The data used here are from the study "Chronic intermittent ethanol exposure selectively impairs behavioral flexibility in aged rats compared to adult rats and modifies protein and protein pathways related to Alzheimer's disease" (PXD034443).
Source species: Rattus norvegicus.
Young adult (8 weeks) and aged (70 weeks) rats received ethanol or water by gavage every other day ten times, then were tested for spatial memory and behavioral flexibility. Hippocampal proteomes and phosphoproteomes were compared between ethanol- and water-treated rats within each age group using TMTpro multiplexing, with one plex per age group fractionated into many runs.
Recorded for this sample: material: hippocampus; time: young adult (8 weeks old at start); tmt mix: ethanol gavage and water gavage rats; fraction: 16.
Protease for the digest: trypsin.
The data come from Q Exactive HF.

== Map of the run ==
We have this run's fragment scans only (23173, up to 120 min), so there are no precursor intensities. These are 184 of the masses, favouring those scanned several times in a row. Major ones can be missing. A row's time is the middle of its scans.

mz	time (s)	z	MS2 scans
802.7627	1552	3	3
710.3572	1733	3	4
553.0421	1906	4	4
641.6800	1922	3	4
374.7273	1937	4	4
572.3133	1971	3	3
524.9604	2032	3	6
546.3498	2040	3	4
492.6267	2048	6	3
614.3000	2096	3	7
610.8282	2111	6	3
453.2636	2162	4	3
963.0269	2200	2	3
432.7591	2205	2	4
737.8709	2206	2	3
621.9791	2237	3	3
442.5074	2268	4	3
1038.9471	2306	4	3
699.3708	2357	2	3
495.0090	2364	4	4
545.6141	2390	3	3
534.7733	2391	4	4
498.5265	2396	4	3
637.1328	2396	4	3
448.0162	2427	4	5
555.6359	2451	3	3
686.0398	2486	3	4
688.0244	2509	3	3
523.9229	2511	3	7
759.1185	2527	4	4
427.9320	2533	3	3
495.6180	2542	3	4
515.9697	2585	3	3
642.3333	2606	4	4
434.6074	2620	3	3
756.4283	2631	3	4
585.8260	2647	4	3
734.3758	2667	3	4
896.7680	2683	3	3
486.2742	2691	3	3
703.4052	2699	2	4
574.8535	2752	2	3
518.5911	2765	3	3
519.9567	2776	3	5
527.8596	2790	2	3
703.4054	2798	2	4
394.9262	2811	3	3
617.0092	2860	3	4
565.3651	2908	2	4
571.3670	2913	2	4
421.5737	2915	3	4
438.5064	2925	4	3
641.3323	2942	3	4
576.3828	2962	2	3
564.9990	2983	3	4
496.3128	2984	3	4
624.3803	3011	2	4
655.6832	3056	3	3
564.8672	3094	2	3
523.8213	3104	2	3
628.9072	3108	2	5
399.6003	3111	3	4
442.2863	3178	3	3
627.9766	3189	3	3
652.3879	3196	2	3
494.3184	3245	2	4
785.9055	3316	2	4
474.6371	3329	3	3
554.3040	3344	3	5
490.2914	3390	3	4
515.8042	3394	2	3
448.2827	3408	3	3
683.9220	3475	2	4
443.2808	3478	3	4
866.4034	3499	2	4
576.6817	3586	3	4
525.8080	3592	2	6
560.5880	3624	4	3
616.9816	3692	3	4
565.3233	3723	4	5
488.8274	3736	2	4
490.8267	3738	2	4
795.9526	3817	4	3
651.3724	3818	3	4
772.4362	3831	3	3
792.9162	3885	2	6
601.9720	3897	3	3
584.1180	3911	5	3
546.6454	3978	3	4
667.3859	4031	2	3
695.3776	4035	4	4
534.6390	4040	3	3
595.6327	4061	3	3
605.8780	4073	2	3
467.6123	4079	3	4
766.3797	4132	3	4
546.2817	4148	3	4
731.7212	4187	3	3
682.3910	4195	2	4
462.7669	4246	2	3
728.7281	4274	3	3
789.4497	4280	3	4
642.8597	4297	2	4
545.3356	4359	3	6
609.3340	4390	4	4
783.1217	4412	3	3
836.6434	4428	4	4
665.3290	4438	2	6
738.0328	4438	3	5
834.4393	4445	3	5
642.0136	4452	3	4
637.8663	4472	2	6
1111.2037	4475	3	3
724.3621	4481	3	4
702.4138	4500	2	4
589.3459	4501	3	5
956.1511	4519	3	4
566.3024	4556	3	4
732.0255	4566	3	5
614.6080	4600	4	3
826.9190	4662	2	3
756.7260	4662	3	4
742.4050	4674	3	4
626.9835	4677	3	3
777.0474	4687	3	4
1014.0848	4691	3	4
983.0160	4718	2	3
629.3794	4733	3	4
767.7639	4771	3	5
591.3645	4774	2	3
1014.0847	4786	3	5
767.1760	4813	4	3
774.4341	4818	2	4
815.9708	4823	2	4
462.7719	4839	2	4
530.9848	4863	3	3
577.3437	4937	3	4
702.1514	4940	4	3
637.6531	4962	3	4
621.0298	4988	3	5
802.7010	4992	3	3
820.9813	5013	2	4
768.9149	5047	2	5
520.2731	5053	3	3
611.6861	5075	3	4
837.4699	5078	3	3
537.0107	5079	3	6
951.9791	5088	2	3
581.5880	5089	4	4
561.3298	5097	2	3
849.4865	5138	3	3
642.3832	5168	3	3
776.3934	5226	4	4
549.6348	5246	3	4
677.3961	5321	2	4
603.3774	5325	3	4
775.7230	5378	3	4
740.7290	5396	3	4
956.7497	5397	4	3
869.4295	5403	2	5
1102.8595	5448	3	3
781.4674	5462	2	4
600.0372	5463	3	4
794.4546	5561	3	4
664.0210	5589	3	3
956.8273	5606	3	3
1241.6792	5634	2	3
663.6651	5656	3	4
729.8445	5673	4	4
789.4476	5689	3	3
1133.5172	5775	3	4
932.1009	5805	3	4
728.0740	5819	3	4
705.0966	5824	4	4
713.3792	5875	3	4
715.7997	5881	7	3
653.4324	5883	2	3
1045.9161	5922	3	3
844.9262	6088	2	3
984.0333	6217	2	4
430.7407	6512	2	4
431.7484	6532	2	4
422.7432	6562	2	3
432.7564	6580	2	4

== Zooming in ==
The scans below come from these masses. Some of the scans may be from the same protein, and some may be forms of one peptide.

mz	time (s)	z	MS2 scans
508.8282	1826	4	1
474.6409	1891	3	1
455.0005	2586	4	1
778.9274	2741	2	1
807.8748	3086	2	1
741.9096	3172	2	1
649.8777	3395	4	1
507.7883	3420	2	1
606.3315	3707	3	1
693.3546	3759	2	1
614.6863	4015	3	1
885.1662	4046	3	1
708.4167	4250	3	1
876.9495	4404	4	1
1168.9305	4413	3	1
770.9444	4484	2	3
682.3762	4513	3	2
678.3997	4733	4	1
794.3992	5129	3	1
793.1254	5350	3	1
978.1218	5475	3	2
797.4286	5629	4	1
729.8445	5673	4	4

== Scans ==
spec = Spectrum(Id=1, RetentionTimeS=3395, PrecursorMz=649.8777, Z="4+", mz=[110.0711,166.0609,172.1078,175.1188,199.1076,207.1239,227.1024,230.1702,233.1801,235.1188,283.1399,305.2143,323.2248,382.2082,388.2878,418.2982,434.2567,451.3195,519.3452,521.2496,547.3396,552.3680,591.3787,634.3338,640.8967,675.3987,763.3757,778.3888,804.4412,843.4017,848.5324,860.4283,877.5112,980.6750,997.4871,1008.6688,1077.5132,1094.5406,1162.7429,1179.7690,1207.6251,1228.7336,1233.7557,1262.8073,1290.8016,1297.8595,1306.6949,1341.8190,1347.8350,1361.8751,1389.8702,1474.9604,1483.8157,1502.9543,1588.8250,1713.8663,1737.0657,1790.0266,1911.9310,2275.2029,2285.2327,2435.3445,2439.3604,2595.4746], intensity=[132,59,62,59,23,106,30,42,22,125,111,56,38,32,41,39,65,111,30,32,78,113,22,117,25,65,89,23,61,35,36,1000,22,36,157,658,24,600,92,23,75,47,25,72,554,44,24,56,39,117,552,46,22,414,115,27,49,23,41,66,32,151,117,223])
Likeliest peptide: [TMTpro]-LTGK[TMTpro]PGQVLPHPELC[Carbamidomethyl]SVR
ID confidence: secure
Close rivals: none found
Assignments:
mz,ion
175.12,y1
521.25,y4
634.33,y5
763.38,y6
860.43,y7
997.49,y8
1094.54,y9
1207.63,y10
1306.69,y11
1588.83,y14
418.30,b1
519.35,b2
1008.67,b4
1162.74,b6
1290.80,b7
1389.87,b8
1502.95,b9
1737.07,b11
172.11,y3-H2O++
843.40,y7-NH3
1077.51,y9-NH3
980.68,a4
1262.81,a7
1361.88,a8
1474.96,a9
199.11,int PE-CO
207.12,int PH-CO
227.10,int PE
235.12,int PH
283.14,int PGQ
382.21,int PGQV
591.38,int TGK[TMTpro]
110.07,immonium H
305.21,cleaved tag

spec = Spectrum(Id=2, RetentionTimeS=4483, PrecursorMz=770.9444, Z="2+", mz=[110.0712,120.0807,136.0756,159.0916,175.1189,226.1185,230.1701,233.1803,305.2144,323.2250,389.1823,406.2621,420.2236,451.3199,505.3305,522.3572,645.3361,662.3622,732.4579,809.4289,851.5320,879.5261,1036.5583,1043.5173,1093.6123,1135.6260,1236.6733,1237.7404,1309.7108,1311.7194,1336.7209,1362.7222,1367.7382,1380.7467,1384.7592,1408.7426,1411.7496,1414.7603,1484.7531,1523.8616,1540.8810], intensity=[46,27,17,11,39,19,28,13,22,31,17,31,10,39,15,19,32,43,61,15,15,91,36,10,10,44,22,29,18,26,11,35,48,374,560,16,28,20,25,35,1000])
Likeliest peptide: [TMTpro]-TVNLFPQYVR
ID confidence: secure
Close rivals: none found
Assignments:
mz,ion
175.12,y1
662.36,y5
809.43,y6
1036.56,y8
1135.63,y9
406.26,b1
505.33,b2
732.46,b4
879.53,b5
420.22,y3-NH3
645.34,y5-NH3
851.53,a5
1540.88,precursor
120.08,immonium F
136.08,immonium Y
305.21,cleaved tag

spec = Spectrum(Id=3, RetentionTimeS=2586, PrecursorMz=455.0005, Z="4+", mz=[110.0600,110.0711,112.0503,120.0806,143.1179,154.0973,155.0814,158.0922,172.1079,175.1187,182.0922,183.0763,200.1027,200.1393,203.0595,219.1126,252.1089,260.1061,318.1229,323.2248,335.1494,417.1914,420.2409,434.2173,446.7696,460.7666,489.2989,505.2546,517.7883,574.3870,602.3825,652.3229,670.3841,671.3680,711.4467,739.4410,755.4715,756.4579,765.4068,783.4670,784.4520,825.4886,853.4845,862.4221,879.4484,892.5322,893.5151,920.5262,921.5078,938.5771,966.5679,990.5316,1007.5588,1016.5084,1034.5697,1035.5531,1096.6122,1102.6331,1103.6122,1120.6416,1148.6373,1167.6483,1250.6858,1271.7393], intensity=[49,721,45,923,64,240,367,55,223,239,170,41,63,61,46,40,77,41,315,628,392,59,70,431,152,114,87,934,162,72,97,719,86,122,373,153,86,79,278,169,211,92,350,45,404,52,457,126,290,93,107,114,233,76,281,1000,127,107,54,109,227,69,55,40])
Likeliest peptide: [TMTpro]-QAPSLHNLFAVC[Carbamidomethyl]R
ID confidence: secure
Close rivals: none found
Assignments:
mz,ion
175.12,y1
335.15,y2
434.22,y3
505.25,y4
652.32,y5
765.41,y6
879.45,y7
1016.51,y8
158.09,y1-NH3
318.12,y2-NH3
417.19,y3-NH3
862.42,y7-NH3
670.38,b4-H2O
671.37,b4-NH3
783.47,b5-H2O
784.45,b5-NH3
920.53,b6-H2O
921.51,b6-NH3
460.77,b6-H2O++
1034.57,b7-H2O
1035.55,b7-NH3
517.79,b7-H2O++
1148.64,b8-NH3
219.11,int FA
252.11,int HN
260.11,int VC[Carbamidomethyl]
110.07,immonium H
120.08,immonium F

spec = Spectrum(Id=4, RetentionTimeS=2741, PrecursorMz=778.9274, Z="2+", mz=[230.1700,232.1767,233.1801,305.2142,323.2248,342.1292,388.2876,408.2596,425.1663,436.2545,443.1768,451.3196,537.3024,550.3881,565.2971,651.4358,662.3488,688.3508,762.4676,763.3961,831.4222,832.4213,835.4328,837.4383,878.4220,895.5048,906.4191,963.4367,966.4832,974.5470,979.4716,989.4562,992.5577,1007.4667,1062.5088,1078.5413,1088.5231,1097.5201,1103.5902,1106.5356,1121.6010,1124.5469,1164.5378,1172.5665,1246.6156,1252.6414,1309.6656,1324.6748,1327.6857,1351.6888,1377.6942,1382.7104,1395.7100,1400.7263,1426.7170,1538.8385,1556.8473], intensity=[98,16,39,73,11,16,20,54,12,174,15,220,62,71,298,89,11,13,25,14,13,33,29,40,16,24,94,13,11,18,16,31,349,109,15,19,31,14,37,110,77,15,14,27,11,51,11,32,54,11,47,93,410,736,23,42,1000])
Likeliest peptide: [TMTpro]-MEPDETVK[TMTpro]
ID confidence: secure
Close rivals: none found
Assignments:
mz,ion
451.32,y1
550.39,y2
651.44,y3
895.50,y5
992.56,y6
1121.60,y7
436.25,b1
565.30,b2
662.35,b3
906.42,b5
1007.47,b6
1106.54,b7
762.47,y4-H2O
974.55,y6-H2O
1103.59,y7-H2O
989.46,b6-H2O
1088.52,b7-H2O
408.26,a1
537.30,a2
878.42,a5
979.47,a6
1078.54,a7
1556.85,precursor
342.13,int EPD
443.18,int PDET
305.21,cleaved tag

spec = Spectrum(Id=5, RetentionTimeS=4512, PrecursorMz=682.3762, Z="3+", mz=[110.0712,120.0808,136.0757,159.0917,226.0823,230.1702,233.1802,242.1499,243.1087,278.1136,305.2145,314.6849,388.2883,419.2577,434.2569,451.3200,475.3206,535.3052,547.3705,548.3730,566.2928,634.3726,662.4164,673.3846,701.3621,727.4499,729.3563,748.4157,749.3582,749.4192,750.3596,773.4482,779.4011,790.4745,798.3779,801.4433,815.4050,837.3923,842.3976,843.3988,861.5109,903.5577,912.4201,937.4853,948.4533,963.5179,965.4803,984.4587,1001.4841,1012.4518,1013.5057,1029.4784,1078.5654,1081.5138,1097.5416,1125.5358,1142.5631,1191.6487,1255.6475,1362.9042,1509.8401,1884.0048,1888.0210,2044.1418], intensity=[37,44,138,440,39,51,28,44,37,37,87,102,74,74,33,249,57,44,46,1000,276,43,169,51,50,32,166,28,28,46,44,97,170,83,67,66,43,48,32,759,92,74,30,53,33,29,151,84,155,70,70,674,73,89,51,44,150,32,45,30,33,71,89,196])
Likeliest peptide: [TMTpro]-NM[Oxidation]YNWLLQNPK[TMTpro]
ID confidence: secure
Close rivals: none found
Assignments:
mz,ion
451.32,y1
548.37,y2
662.42,y3
790.47,y4
903.56,y5
419.26,b1
566.29,b2
729.36,b3
843.40,b4
1029.48,b5
1142.56,b6
1255.65,b7
773.45,y4-NH3
779.40,b4-CH4SO
965.48,b5-CH4SO
1012.45,b5-NH3
1078.57,b6-CH4SO
1125.54,b6-NH3
1191.65,b7-CH4SO
701.36,a3
815.41,a4
1001.48,a5
242.15,int LQ
243.11,int QN
278.11,int YN
136.08,immonium Y
159.09,immonium W
305.21,cleaved tag

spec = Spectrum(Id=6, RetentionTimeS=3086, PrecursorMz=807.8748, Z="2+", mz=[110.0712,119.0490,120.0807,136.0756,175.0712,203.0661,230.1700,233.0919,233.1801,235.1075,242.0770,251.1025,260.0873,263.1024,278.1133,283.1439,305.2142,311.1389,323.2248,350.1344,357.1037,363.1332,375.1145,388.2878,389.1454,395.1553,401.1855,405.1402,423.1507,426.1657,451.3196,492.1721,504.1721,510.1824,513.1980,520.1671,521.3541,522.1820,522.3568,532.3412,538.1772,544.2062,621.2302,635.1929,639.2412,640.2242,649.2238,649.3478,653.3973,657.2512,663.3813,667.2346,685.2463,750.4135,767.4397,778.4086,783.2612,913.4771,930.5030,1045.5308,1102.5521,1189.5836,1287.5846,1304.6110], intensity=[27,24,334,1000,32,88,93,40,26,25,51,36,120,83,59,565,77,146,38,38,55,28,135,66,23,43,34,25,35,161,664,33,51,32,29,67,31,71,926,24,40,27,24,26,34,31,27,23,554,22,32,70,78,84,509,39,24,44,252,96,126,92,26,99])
Likeliest peptide: YFDSGDYNMAK[TMTpro]
ID confidence: secure
Close rivals: none found
Assignments:
mz,ion
451.32,y1
522.36,y2
653.40,y3
767.44,y4
930.50,y5
1045.53,y6
1102.55,y7
1189.58,y8
1304.61,y9
311.14,b2
426.17,b3
513.20,b4
685.25,b6
750.41,y4-NH3
913.48,y5-NH3
1287.58,y9-NH3
667.23,b6-H2O
283.14,a2
657.25,a6
175.07,int DS-CO
203.07,int DS
235.11,int FD-CO
242.08,int DSG-H2O
260.09,int DSG
263.10,int FD
278.11,int YN
350.13,int FDS
375.11,int DSGD
423.15,int SGDY
120.08,immonium F
136.08,immonium Y
305.21,cleaved tag

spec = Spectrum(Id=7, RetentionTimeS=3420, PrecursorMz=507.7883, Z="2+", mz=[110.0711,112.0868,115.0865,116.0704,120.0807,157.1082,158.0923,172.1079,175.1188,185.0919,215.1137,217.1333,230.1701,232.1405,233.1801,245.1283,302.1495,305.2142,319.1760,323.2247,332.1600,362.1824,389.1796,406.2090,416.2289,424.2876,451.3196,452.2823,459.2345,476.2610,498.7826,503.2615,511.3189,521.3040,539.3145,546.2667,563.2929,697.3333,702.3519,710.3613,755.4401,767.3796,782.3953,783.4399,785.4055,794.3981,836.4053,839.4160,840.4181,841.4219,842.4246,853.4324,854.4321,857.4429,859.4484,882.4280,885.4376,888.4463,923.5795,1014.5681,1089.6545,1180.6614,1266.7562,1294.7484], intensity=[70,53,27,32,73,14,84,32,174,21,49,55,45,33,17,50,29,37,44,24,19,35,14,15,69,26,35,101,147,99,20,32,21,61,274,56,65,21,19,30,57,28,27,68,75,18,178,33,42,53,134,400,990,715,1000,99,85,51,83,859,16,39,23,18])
Likeliest peptide: none found

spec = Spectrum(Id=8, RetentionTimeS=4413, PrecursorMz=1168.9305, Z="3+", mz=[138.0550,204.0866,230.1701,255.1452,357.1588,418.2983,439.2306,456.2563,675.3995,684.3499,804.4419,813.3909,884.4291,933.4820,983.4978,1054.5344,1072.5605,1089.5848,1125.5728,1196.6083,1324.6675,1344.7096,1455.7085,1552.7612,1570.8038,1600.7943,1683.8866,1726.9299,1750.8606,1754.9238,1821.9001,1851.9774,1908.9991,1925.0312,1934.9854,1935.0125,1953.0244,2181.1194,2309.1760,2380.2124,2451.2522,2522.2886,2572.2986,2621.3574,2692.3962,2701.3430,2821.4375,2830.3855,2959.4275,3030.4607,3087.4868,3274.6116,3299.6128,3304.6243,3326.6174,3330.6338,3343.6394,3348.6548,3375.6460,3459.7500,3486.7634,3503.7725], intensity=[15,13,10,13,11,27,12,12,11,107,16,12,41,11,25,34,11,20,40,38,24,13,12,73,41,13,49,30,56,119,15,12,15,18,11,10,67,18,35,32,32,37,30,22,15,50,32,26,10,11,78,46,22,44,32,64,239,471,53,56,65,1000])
Likeliest peptide: [TMTpro]-LGAEEERPGTPELAPTPMQAAAVAEPMPSPR
ID confidence: secure
Close rivals: none found
Assignments:
mz,ion
456.26,y4
684.35,y6
813.39,y7
884.43,y8
983.50,y9
1054.53,y10
1125.57,y11
1196.61,y12
1324.67,y13
1455.71,y14
1552.76,y15
1750.86,y17
1821.90,y18
1934.99,y19
2572.30,y25
2701.34,y26
2830.39,y27
2959.43,y28
3030.46,y29
3087.49,y30
418.30,b1
675.40,b4
804.44,b5
933.48,b6
1089.58,b7
1344.71,b10
1570.80,b12
1683.89,b13
1754.92,b14
1851.98,b15
1953.02,b16
2181.12,b18
2309.18,b19
2380.21,b20
2451.25,b21
2522.29,b22
2621.36,b23
2692.40,b24
2821.44,b25
255.15,y2-NH3
439.23,y4-NH3
1072.56,b7-NH3
1935.01,b16-H2O
1726.93,a14
1925.03,a16
357.16,int PMQ

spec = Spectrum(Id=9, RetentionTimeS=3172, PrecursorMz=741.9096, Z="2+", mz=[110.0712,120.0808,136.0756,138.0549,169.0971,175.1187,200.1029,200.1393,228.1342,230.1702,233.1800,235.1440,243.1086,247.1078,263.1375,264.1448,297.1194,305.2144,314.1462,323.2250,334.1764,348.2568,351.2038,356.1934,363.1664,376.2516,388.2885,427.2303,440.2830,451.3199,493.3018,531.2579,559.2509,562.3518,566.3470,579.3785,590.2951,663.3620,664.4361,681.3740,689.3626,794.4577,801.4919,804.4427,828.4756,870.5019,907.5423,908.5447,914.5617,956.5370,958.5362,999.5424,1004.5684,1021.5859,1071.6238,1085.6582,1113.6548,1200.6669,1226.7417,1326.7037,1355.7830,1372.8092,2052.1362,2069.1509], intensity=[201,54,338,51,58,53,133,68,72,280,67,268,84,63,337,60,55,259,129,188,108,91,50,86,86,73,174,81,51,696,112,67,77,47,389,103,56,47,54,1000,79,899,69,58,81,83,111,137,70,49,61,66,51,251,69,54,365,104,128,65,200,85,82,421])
Likeliest peptide: VYAQNLIDDK[TMTpro]
ID confidence: secure
Close rivals: none found
Assignments:
mz,ion
451.32,y1
566.35,y2
681.37,y3
794.46,y4
907.54,y5
1021.59,y6
263.14,b2
334.18,b3
689.36,b6
663.36,y3-H2O
559.25,b5-NH3
235.14,a2
200.10,int AQ
200.14,int NL-CO
228.13,int NL
243.11,int QN
314.15,int AQN
356.19,int QNL
363.17,int YAQ
427.23,int AQNL
136.08,immonium Y
305.21,cleaved tag

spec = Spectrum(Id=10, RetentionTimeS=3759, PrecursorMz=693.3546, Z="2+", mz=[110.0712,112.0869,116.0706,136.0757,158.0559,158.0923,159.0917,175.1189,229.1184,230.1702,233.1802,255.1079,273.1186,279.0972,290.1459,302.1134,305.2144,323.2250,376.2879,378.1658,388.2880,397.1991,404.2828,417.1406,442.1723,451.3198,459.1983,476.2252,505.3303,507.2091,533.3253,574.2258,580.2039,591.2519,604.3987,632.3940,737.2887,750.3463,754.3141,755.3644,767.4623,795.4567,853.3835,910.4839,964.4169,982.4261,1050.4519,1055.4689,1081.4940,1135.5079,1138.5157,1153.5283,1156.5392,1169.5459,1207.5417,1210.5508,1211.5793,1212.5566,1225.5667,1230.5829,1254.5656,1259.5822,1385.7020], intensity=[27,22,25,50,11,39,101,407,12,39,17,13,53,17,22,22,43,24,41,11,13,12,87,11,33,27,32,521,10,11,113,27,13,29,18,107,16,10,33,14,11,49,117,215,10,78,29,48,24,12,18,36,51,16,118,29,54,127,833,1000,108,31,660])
Likeliest peptide: [TMTpro]-VEVYDWDR
ID confidence: secure
Close rivals: none found
Assignments:
mz,ion
175.12,y1
290.15,y2
476.23,y3
591.25,y4
754.31,y5
853.38,y6
982.43,y7
404.28,b1
533.33,b2
632.39,b3
795.46,b4
910.48,b5
1211.58,b7
158.09,y1-NH3
273.12,y2-NH3
459.20,y3-NH3
574.23,y4-NH3
737.29,y5-NH3
964.42,y7-H2O
376.29,a1
505.33,a2
604.40,a3
767.46,a4
1385.70,precursor
378.17,int VYD
417.14,int DWD
507.21,int EVYD
580.20,int YDWD
112.09,immonium R-NH3
136.08,immonium Y
159.09,immonium W
305.21,cleaved tag

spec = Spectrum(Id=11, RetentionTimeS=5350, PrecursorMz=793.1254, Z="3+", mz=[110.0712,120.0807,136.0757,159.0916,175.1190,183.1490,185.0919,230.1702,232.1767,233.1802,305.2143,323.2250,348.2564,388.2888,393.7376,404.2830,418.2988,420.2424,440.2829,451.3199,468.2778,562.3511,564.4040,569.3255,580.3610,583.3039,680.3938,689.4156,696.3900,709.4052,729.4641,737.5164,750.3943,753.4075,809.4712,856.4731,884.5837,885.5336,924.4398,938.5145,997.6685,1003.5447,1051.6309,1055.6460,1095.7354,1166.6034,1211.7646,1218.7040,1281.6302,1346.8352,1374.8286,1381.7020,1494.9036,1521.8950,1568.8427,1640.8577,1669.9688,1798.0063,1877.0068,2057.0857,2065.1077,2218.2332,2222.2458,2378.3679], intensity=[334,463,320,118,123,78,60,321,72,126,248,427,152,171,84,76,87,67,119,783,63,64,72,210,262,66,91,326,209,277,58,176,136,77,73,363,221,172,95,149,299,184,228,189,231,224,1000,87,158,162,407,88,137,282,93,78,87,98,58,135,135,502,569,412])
Likeliest peptide: [TMTpro]-K[TMTpro]FIVDYFFEEK[TMTpro]
ID confidence: secure
Close rivals: none found
Assignments:
mz,ion
451.32,y1
580.36,y2
709.41,y3
856.47,y4
1003.54,y5
1166.60,y6
1281.63,y7
1640.86,y10
737.52,b1
884.58,b2
997.67,b3
1211.76,b5
1374.83,b6
1521.90,b7
1798.01,b9
562.35,y2-H2O
1346.84,a6
120.08,immonium F
136.08,immonium Y
305.21,cleaved tag

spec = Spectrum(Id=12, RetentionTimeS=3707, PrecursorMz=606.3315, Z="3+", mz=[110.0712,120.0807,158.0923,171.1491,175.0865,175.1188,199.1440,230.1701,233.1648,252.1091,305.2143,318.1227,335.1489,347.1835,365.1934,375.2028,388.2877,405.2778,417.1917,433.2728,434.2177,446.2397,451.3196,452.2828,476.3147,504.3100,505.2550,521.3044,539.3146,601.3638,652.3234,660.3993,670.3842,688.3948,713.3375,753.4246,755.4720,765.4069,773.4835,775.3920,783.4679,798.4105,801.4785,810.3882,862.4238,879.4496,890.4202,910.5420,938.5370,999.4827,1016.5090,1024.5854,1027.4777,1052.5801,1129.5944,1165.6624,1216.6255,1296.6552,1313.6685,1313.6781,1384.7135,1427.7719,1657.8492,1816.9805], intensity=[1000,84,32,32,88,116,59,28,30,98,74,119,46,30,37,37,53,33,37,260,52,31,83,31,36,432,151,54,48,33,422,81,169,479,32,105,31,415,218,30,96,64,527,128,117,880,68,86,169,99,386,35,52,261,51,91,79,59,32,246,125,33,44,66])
The same neutral mass as scan 3, at another charge, but 19 min later. Shared peaks include that scan's y1, y2, y3, y4, y5, y6, y7 and y8.
Likeliest peptide: [TMTpro]-QAPSLHNLFAVC[Carbamidomethyl]R
ID confidence: secure
Close rivals: none found
Assignments:
mz,ion
175.12,y1
335.15,y2
434.22,y3
505.26,y4
652.32,y5
765.41,y6
879.45,y7
1016.51,y8
1129.59,y9
1216.63,y10
1313.68,y11
1384.71,y12
433.27,b1
504.31,b2
601.36,b3
688.39,b4
801.48,b5
938.54,b6
1052.58,b7
1165.66,b8
158.09,y1-NH3
318.12,y2-NH3
417.19,y3-NH3
862.42,y7-NH3
999.48,y8-NH3
1296.66,y11-NH3
670.38,b4-H2O
783.47,b5-H2O
405.28,a1
476.31,a2
660.40,a4
773.48,a5
910.54,a6
1024.59,a7
1816.98,precursor
252.11,int HN
365.19,int LHN
375.20,int NLF
446.24,int NLFA
110.07,immonium H
120.08,immonium F
305.21,cleaved tag

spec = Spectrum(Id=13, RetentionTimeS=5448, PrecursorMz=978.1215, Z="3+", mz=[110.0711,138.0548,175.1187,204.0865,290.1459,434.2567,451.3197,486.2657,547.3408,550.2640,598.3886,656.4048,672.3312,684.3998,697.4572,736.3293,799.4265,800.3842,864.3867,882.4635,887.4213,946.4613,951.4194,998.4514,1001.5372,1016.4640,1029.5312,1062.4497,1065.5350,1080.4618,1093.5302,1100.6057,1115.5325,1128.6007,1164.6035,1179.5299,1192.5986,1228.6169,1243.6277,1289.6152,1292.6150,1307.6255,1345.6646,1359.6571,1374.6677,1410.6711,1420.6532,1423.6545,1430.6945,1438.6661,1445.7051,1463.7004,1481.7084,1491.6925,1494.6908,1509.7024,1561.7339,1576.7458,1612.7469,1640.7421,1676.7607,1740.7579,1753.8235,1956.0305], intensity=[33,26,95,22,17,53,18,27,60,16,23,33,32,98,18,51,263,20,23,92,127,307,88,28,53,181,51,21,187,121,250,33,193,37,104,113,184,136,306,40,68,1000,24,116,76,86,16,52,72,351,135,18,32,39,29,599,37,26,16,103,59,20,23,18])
Likeliest peptide: [TMTpro]-ELHDM[Oxidation]FVDMAMLVESQGEM[Oxidation]IDR
ID confidence: secure
Close rivals: none found
Assignments:
mz,ion
175.12,y1
290.15,y2
550.26,y4
736.33,y6
864.39,y7
951.42,y8
1080.46,y9
1179.53,y10
1292.62,y11
1423.65,y12
1494.69,y13
1740.76,y15
434.26,b1
547.34,b2
684.40,b3
799.43,b4
946.46,b5
1093.53,b6
1192.60,b7
1307.63,b8
1438.67,b9
1509.70,b10
1640.74,b11
1753.82,b12
486.27,y4-CH4SO
672.33,y6-CH4SO
800.38,y7-CH4SO
887.42,y8-CH4SO
1016.46,y9-CH4SO
1062.45,y9-H2O
1115.53,y10-CH4SO
1228.62,y11-CH4SO
1359.66,y12-CH4SO
1430.69,y13-CH4SO
1561.73,y14-CH4SO
1676.76,y15-CH4SO
882.46,b5-CH4SO
1029.53,b6-CH4SO
1128.60,b7-CH4SO
1243.63,b8-CH4SO
1289.62,b8-H2O
1374.67,b9-CH4SO
1420.65,b9-H2O
1445.71,b10-CH4SO
1491.69,b10-H2O
1576.75,b11-CH4SO
656.40,a3
1065.54,a6
1164.60,a7
1410.67,a9
1481.71,a10
1612.75,a11
110.07,immonium H

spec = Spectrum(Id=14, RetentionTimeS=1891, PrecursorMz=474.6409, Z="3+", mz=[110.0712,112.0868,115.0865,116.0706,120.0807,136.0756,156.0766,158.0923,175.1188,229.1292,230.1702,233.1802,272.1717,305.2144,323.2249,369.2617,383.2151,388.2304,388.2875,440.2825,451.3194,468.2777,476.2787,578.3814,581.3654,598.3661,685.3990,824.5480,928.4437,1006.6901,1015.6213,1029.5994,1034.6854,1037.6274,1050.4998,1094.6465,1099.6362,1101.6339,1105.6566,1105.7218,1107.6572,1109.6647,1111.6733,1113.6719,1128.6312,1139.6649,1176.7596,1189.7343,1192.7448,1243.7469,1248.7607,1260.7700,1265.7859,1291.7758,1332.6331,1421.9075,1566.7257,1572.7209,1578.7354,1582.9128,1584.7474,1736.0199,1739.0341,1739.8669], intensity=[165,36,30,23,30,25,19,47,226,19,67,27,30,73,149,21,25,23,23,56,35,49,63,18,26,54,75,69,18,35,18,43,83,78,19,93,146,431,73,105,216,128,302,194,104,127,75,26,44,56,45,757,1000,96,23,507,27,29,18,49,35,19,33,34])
Likeliest peptide: [TMTpro]-K[TMTpro]SPIAAAR
ID confidence: probable
Close rivals: none found
Assignments:
mz,ion
175.12,y1
388.23,y4
598.37,y6
685.40,y7
369.26,b1++
824.55,b2
1034.69,b4
1105.72,b5
1176.76,b6
158.09,y1-NH3
229.13,y2-NH3
1006.69,a4
1421.91,precursor
112.09,immonium R-NH3
305.21,cleaved tag

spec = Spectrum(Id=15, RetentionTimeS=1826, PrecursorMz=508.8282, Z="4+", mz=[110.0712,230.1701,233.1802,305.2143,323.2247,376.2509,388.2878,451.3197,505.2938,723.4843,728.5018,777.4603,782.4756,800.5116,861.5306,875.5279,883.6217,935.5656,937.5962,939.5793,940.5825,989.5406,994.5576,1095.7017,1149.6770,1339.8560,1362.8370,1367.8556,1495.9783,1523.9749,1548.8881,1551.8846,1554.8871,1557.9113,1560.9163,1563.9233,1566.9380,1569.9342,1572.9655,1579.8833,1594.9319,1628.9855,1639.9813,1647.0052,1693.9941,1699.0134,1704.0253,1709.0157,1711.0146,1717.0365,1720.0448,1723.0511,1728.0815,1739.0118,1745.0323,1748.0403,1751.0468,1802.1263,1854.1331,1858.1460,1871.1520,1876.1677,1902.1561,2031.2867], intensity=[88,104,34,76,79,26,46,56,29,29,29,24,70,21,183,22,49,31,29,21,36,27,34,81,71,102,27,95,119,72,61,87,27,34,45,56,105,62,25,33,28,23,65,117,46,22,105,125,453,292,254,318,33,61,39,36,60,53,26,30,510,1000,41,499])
Likeliest peptide: [TMTpro]-AEK[TMTpro]PDK[TMTpro]K[TMTpro]
ID confidence: probable
Close rivals: none found
Assignments:
mz,ion
451.32,y1
883.62,y2
1095.70,y4
376.25,b1
505.29,b2
937.60,b3
1149.68,b5
305.21,cleaved tag

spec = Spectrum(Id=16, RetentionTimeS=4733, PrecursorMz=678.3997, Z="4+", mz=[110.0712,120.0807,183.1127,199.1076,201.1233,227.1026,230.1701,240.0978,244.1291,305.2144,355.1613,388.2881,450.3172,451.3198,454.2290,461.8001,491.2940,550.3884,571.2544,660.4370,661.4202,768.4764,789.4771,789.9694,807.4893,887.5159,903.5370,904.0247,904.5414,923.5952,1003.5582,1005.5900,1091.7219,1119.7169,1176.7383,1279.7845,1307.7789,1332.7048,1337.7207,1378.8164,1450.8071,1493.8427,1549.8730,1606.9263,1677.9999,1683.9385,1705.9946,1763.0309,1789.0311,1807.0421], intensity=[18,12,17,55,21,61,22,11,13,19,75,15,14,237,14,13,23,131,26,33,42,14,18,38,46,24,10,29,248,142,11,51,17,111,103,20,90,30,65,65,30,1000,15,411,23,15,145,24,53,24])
Likeliest peptide: [TMTpro]-WK[TMTpro]PVGMADLVTPEQVK[TMTpro]
ID confidence: secure
Close rivals: none found
Assignments:
mz,ion
451.32,y1
550.39,y2
807.49,y4
904.54,y5
1005.59,y6
491.29,b1
923.60,b2
1119.72,b4
1176.74,b5
1307.78,b6
1378.82,b7
1493.84,b8
1606.93,b9
1705.99,b10
1807.04,b11
904.02,b11++
660.44,y3-H2O
661.42,y3-NH3
789.48,y4-H2O
887.52,y5-NH3
1789.03,b11-H2O
1091.72,a4
1279.78,a6
1678.00,a10
183.11,int VT-H2O
199.11,int TP
201.12,int VT
227.10,int PE
355.16,int PEQ
454.23,int PEQV
571.25,int PVGMAD
305.21,cleaved tag

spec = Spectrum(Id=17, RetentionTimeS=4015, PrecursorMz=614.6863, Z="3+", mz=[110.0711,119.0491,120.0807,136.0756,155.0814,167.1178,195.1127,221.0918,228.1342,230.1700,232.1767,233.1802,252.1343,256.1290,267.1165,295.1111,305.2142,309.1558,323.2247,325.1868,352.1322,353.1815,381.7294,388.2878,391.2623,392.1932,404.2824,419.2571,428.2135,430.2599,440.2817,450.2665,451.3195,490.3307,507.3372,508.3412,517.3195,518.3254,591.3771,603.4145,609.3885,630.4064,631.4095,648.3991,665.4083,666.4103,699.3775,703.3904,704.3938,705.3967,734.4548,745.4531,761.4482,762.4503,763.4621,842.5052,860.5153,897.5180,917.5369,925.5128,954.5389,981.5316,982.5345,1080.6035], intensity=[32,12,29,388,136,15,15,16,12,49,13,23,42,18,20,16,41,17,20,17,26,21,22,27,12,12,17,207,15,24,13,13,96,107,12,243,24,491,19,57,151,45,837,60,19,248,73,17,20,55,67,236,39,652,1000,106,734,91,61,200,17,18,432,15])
Likeliest peptide: [TMTpro]-NVLMYGPPGTGK[TMTpro]
ID confidence: secure
Close rivals: none found
Assignments:
mz,ion
451.32,y1
508.34,y2
609.39,y3
666.41,y4
763.46,y5
860.52,y6
917.54,y7
1080.60,y8
419.26,b1
518.33,b2
631.41,b3
762.45,b4
925.51,b5
982.53,b6
591.38,y3-H2O
648.40,y4-H2O
745.45,y5-H2O
842.51,y6-H2O
450.27,y7-H2O++
703.39,y11-H2O++
391.26,a1
490.33,a2
603.41,a3
734.45,a4
897.52,a5
954.54,a6
155.08,int GP
167.12,int PP-CO
195.11,int PP
221.09,int YG
252.13,int GPP
256.13,int PGT
267.12,int MY-CO
295.11,int MY
309.16,int GPPG
352.13,int MYG
353.18,int PPGT
136.08,immonium Y
305.21,cleaved tag

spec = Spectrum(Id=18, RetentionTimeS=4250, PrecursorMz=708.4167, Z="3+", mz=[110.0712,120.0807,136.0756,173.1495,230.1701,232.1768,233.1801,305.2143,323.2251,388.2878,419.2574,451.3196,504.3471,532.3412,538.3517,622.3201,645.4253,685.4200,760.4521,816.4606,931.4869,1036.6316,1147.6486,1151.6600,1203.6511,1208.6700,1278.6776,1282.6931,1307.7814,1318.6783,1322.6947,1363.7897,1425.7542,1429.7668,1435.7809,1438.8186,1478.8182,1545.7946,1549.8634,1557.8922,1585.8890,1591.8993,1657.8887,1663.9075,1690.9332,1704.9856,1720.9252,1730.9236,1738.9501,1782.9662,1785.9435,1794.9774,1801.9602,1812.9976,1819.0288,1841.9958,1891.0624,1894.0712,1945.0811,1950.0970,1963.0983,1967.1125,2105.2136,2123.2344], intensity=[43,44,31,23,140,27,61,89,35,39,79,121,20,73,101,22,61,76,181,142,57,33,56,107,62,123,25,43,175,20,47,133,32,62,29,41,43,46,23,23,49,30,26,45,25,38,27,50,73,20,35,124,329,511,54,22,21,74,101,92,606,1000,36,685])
Likeliest peptide: [TMTpro]-NLLDK[TMTpro]DMFSK[TMTpro]
ID confidence: secure
Close rivals: none found
Assignments:
mz,ion
451.32,y1
538.35,y2
685.42,y3
816.46,y4
931.49,y5
1363.79,y6
1478.82,y7
1591.90,y8
1704.99,y9
419.26,b1
532.34,b2
645.43,b3
760.45,b4
1307.78,b6
1438.82,b7
1585.89,b8
504.35,a2
1557.89,a8
2123.23,precursor
120.08,immonium F
305.21,cleaved tag

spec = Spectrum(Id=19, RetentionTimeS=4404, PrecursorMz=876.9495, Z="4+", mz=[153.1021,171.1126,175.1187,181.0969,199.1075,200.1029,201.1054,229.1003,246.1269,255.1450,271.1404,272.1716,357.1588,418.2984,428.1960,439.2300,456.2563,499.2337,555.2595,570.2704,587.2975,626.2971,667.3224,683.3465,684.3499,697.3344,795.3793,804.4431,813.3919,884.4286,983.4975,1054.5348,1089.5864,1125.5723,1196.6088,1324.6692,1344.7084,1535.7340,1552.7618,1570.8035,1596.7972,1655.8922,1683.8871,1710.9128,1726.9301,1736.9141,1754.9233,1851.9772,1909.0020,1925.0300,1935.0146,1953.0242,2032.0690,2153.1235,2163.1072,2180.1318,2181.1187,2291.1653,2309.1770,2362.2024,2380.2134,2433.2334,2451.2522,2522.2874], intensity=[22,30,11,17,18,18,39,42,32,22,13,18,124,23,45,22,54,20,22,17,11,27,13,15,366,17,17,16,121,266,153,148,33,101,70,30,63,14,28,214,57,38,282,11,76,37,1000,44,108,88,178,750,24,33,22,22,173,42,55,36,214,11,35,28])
The same neutral mass as scan 8, in a different charge state and at about the same time. Shared peaks include scan 8's y7, y8, y9, y10, y11, y12, y13 and y15.
Likeliest peptide: [TMTpro]-LGAEEERPGTPELAPTPMQAAAVAEPMPSPR
ID confidence: secure
Close rivals: none found
Assignments:
mz,ion
175.12,y1
272.17,y2
456.26,y4
587.30,y5
684.35,y6
813.39,y7
884.43,y8
983.50,y9
1054.53,y10
1125.57,y11
1196.61,y12
1324.67,y13
1552.76,y15
418.30,b1
804.44,b5
1089.59,b7
1344.71,b10
1570.80,b12
1683.89,b13
1754.92,b14
1851.98,b15
1953.02,b16
2181.12,b18
2309.18,b19
2380.21,b20
2451.25,b21
2522.29,b22
255.15,y2-NH3
439.23,y4-NH3
570.27,y5-NH3
667.32,y6-NH3
795.38,y7-H2O
1535.73,y15-NH3
1736.91,b14-H2O
2032.07,b17-H2O
2163.11,b18-H2O
2291.17,b19-H2O
2362.20,b20-H2O
2433.23,b21-H2O
1655.89,a13
1726.93,a14
1925.03,a16
2153.12,a18
171.11,int AV
181.10,int TP-H2O
199.11,int TP
200.10,int QA
201.11,int PM-CO
229.10,int PM
271.14,int QAA
357.16,int PMQ
428.20,int PMQA
499.23,int PMQAA
555.26,int PTPMQ
626.30,int PTPMQA

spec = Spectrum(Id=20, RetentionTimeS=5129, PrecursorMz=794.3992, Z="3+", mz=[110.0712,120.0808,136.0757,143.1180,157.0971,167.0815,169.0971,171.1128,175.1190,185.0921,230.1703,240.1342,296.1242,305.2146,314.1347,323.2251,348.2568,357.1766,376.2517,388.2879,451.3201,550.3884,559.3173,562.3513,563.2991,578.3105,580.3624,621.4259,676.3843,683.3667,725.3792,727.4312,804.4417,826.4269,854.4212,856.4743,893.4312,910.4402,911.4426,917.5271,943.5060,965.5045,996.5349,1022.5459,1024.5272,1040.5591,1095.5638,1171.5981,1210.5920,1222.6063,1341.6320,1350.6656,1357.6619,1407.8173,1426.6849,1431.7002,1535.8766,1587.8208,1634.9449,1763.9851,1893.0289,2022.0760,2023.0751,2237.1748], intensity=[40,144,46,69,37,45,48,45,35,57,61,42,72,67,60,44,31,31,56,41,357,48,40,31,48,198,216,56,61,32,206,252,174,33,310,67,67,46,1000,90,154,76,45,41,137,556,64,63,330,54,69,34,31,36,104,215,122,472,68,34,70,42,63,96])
Likeliest peptide: [TMTpro]-ASDFEGIADMPSEFEK[TMTpro]
ID confidence: secure
Close rivals: none found
Assignments:
mz,ion
451.32,y1
580.36,y2
727.43,y3
856.47,y4
943.51,y5
1040.56,y6
1171.60,y7
1357.66,y9
376.25,b1
578.31,b3
725.38,b4
854.42,b5
911.44,b6
1024.53,b7
1095.56,b8
1210.59,b9
1341.63,b10
562.35,y2-H2O
1022.55,y6-H2O
893.43,b6-H2O
348.26,a1
826.43,a5
996.53,a7
143.12,int GI-CO
157.10,int PS-CO
167.08,int PS-H2O
171.11,int GI
185.09,int PS
296.12,int PSE-H2O
314.13,int PSE
357.18,int GIAD
120.08,immonium F
305.21,cleaved tag

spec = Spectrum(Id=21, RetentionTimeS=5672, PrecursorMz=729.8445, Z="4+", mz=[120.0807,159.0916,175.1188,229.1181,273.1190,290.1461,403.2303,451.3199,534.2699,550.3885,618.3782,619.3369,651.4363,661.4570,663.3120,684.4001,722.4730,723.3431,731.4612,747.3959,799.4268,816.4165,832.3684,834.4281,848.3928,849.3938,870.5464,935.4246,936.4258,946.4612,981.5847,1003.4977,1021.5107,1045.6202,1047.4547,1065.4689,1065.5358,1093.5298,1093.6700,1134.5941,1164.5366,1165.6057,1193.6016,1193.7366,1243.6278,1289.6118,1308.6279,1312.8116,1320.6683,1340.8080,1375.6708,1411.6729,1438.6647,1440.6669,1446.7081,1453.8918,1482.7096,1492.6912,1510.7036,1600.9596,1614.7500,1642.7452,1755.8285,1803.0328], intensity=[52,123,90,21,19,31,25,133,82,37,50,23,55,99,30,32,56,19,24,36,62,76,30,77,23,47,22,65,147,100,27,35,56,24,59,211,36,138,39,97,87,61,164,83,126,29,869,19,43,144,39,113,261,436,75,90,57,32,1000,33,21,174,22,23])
Relative to scan 13, the neutral mass is about 15.99 Da lighter. Shared peaks include that scan's b3, b4, b5, b6, b9, y1 and y2. Shifted by that mass: scan 13's y4 to 534.27, y7 to 848.39, y8 to 935.42.
Likeliest peptide: [TMTpro]-ELHDM[Oxidation]FVDMAMLVESQGEMIDR
ID confidence: secure
Close rivals: none found
Assignments:
mz,ion
175.12,y1
290.15,y2
403.23,y3
534.27,y4
663.31,y5
848.39,y7
935.42,y8
684.40,b3
799.43,b4
946.46,b5
1093.53,b6
1438.66,b9
273.12,y2-NH3
1243.63,b8-CH4SO
1289.61,b8-H2O
1065.54,a6
120.08,immonium F

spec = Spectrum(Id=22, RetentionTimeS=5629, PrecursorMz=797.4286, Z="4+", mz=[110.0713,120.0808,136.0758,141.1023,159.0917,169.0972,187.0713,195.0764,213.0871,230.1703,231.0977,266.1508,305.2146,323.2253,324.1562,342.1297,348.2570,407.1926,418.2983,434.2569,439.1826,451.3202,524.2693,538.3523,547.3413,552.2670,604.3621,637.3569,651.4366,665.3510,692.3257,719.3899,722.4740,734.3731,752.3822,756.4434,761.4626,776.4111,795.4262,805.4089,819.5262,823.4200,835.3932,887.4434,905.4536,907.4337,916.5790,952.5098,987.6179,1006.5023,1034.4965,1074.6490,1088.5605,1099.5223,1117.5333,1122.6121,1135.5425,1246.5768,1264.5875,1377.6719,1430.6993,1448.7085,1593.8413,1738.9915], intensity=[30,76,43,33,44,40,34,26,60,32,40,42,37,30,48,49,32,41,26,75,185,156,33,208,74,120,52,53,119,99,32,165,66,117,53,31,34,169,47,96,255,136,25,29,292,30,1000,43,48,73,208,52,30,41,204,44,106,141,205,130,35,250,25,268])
Likeliest peptide: [TMTpro]-ELGDGEETELAPPEDLLSAPPALSK[TMTpro]
ID confidence: secure
Close rivals: none found
Assignments:
mz,ion
451.32,y1
538.35,y2
651.44,y3
722.47,y4
819.53,y5
916.58,y6
987.62,y7
1074.65,y8
1738.99,y14
434.26,b1
547.34,b2
604.36,b3
719.39,b4
776.41,b5
905.45,b6
1034.50,b7
1135.54,b8
1264.59,b9
1377.67,b10
1448.71,b11
887.44,b6-H2O
1117.53,b8-H2O
1246.58,b9-H2O
1430.70,b11-H2O
1006.50,a7
1593.84,precursor++
141.10,int AP-CO
169.10,int AP
187.07,int GE
213.09,int ET-H2O
231.10,int ET
266.15,int APP
324.16,int PPE
342.13,int PED
439.18,int PPED
552.27,int PPEDL
665.35,int PPEDLL
305.21,cleaved tag

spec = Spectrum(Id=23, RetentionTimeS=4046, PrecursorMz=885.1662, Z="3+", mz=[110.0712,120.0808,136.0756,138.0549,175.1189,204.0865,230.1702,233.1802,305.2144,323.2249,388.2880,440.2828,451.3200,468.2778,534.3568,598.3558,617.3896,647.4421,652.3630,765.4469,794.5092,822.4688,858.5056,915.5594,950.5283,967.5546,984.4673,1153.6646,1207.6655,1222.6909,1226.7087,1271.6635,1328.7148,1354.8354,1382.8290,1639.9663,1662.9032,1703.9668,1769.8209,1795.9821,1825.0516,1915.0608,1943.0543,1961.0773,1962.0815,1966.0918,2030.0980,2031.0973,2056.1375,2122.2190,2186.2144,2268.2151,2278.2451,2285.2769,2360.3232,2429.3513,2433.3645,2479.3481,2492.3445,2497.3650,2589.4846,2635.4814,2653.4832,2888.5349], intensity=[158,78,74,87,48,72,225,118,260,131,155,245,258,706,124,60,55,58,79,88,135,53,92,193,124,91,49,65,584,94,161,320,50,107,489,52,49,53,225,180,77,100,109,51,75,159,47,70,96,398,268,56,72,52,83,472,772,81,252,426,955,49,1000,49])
Likeliest peptide: [TMTpro]-YPSLGQK[TMTpro]PGGSDFLM[Oxidation]K[TMTpro]
ID confidence: secure
Close rivals: none found
Assignments:
mz,ion
451.32,y1
598.36,y2
858.51,y4
1271.66,y9
1703.97,y10
2186.21,y15
468.28,b1
652.36,b3
765.45,b4
822.47,b5
950.53,b6
1382.83,b7
1795.98,b12
1943.05,b13
2056.14,b14
534.36,y2-CH4SO
647.44,y3-CH4SO
794.51,y4-CH4SO
1207.67,y9-CH4SO
1639.97,y10-CH4SO
1825.05,y12-CH4SO
2122.22,y15-CH4SO
440.28,a1
1354.84,a7
1915.06,a13
2653.48,precursor
915.56,int PSLGQK[TMTpro]
120.08,immonium F
136.08,immonium Y
305.21,cleaved tag

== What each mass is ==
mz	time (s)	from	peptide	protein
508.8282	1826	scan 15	[TMTpro]-AEK[TMTpro]PDK[TMTpro]K[TMTpro]	Rpl6
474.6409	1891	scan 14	[TMTpro]-K[TMTpro]SPIAAAR	Shank3
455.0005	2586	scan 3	[TMTpro]-QAPSLHNLFAVC[Carbamidomethyl]R	Dnajc6
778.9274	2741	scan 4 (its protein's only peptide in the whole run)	[TMTpro]-MEPDETVK[TMTpro]	Rad23a (rests on one peptide)
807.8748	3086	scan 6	YFDSGDYNMAK[TMTpro]	Ensa (or a close relative)
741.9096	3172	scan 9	VYAQNLIDDK[TMTpro]	Shank3
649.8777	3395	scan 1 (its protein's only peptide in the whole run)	[TMTpro]-LTGK[TMTpro]PGQVLPHPELC[Carbamidomethyl]SVR	Smyd5 (rests on one peptide)
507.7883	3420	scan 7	unlabelled	-
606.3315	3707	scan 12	[TMTpro]-QAPSLHNLFAVC[Carbamidomethyl]R	Dnajc6
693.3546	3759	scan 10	[TMTpro]-VEVYDWDR	Cpne5
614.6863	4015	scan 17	[TMTpro]-NVLMYGPPGTGK[TMTpro]	Atad3a
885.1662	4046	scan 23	[TMTpro]-YPSLGQK[TMTpro]PGGSDFLM[Oxidation]K[TMTpro]	Ensa
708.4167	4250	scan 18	[TMTpro]-NLLDK[TMTpro]DMFSK[TMTpro]	Cpne5
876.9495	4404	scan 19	[TMTpro]-LGAEEERPGTPELAPTPMQAAAVAEPMPSPR	Shank3
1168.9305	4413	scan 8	[TMTpro]-LGAEEERPGTPELAPTPMQAAAVAEPMPSPR	Shank3
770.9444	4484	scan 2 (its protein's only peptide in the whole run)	[TMTpro]-TVNLFPQYVR	Scrn3 (rests on one peptide)
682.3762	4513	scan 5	[TMTpro]-NM[Oxidation]YNWLLQNPK[TMTpro]	Dnajc6
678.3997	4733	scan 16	[TMTpro]-WK[TMTpro]PVGMADLVTPEQVK[TMTpro]	Dnajc6
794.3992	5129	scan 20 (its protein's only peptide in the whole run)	[TMTpro]-ASDFEGIADMPSEFEK[TMTpro]	Xrn2 (rests on one peptide)
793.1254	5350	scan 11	[TMTpro]-K[TMTpro]FIVDYFFEEK[TMTpro]	Cpne5
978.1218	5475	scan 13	[TMTpro]-ELHDM[Oxidation]FVDMAMLVESQGEM[Oxidation]IDR	Stx1b
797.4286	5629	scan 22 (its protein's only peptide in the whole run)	[TMTpro]-ELGDGEETELAPPEDLLSAPPALSK[TMTpro]	Retreg2 (rests on one peptide)
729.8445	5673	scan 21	[TMTpro]-ELHDM[Oxidation]FVDMAMLVESQGEMIDR	Stx1b

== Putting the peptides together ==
- Scans 3, 5, 12 and 16: 3 peptides of Auxilin (Dnajc6, A0A8I6AMT9). These scans cover residues 189-212 and 906-921 of its 968 residues.
- Scans 6 and 23: 2 peptides of Alpha-endosulfine (Ensa, P60841). These scans cover residues 41-56 and 64-74 of its 121 residues. 1 of the peptides could also come from a close relative.
- Scans 8, 9, 14 and 19: 3 peptides of SH3 and multiple ankyrin repeat domains protein 3 (Shank3, Q9JLU4). These scans cover residues 96-105, 1226-1256 and 1529-1536 of its 1740 residues.
- Scans 10, 11 and 18: 3 peptides of Copine-5 (Cpne5, A0A8I6A0U5). These scans cover residues 33-42, 79-89 and 267-274 of its 610 residues.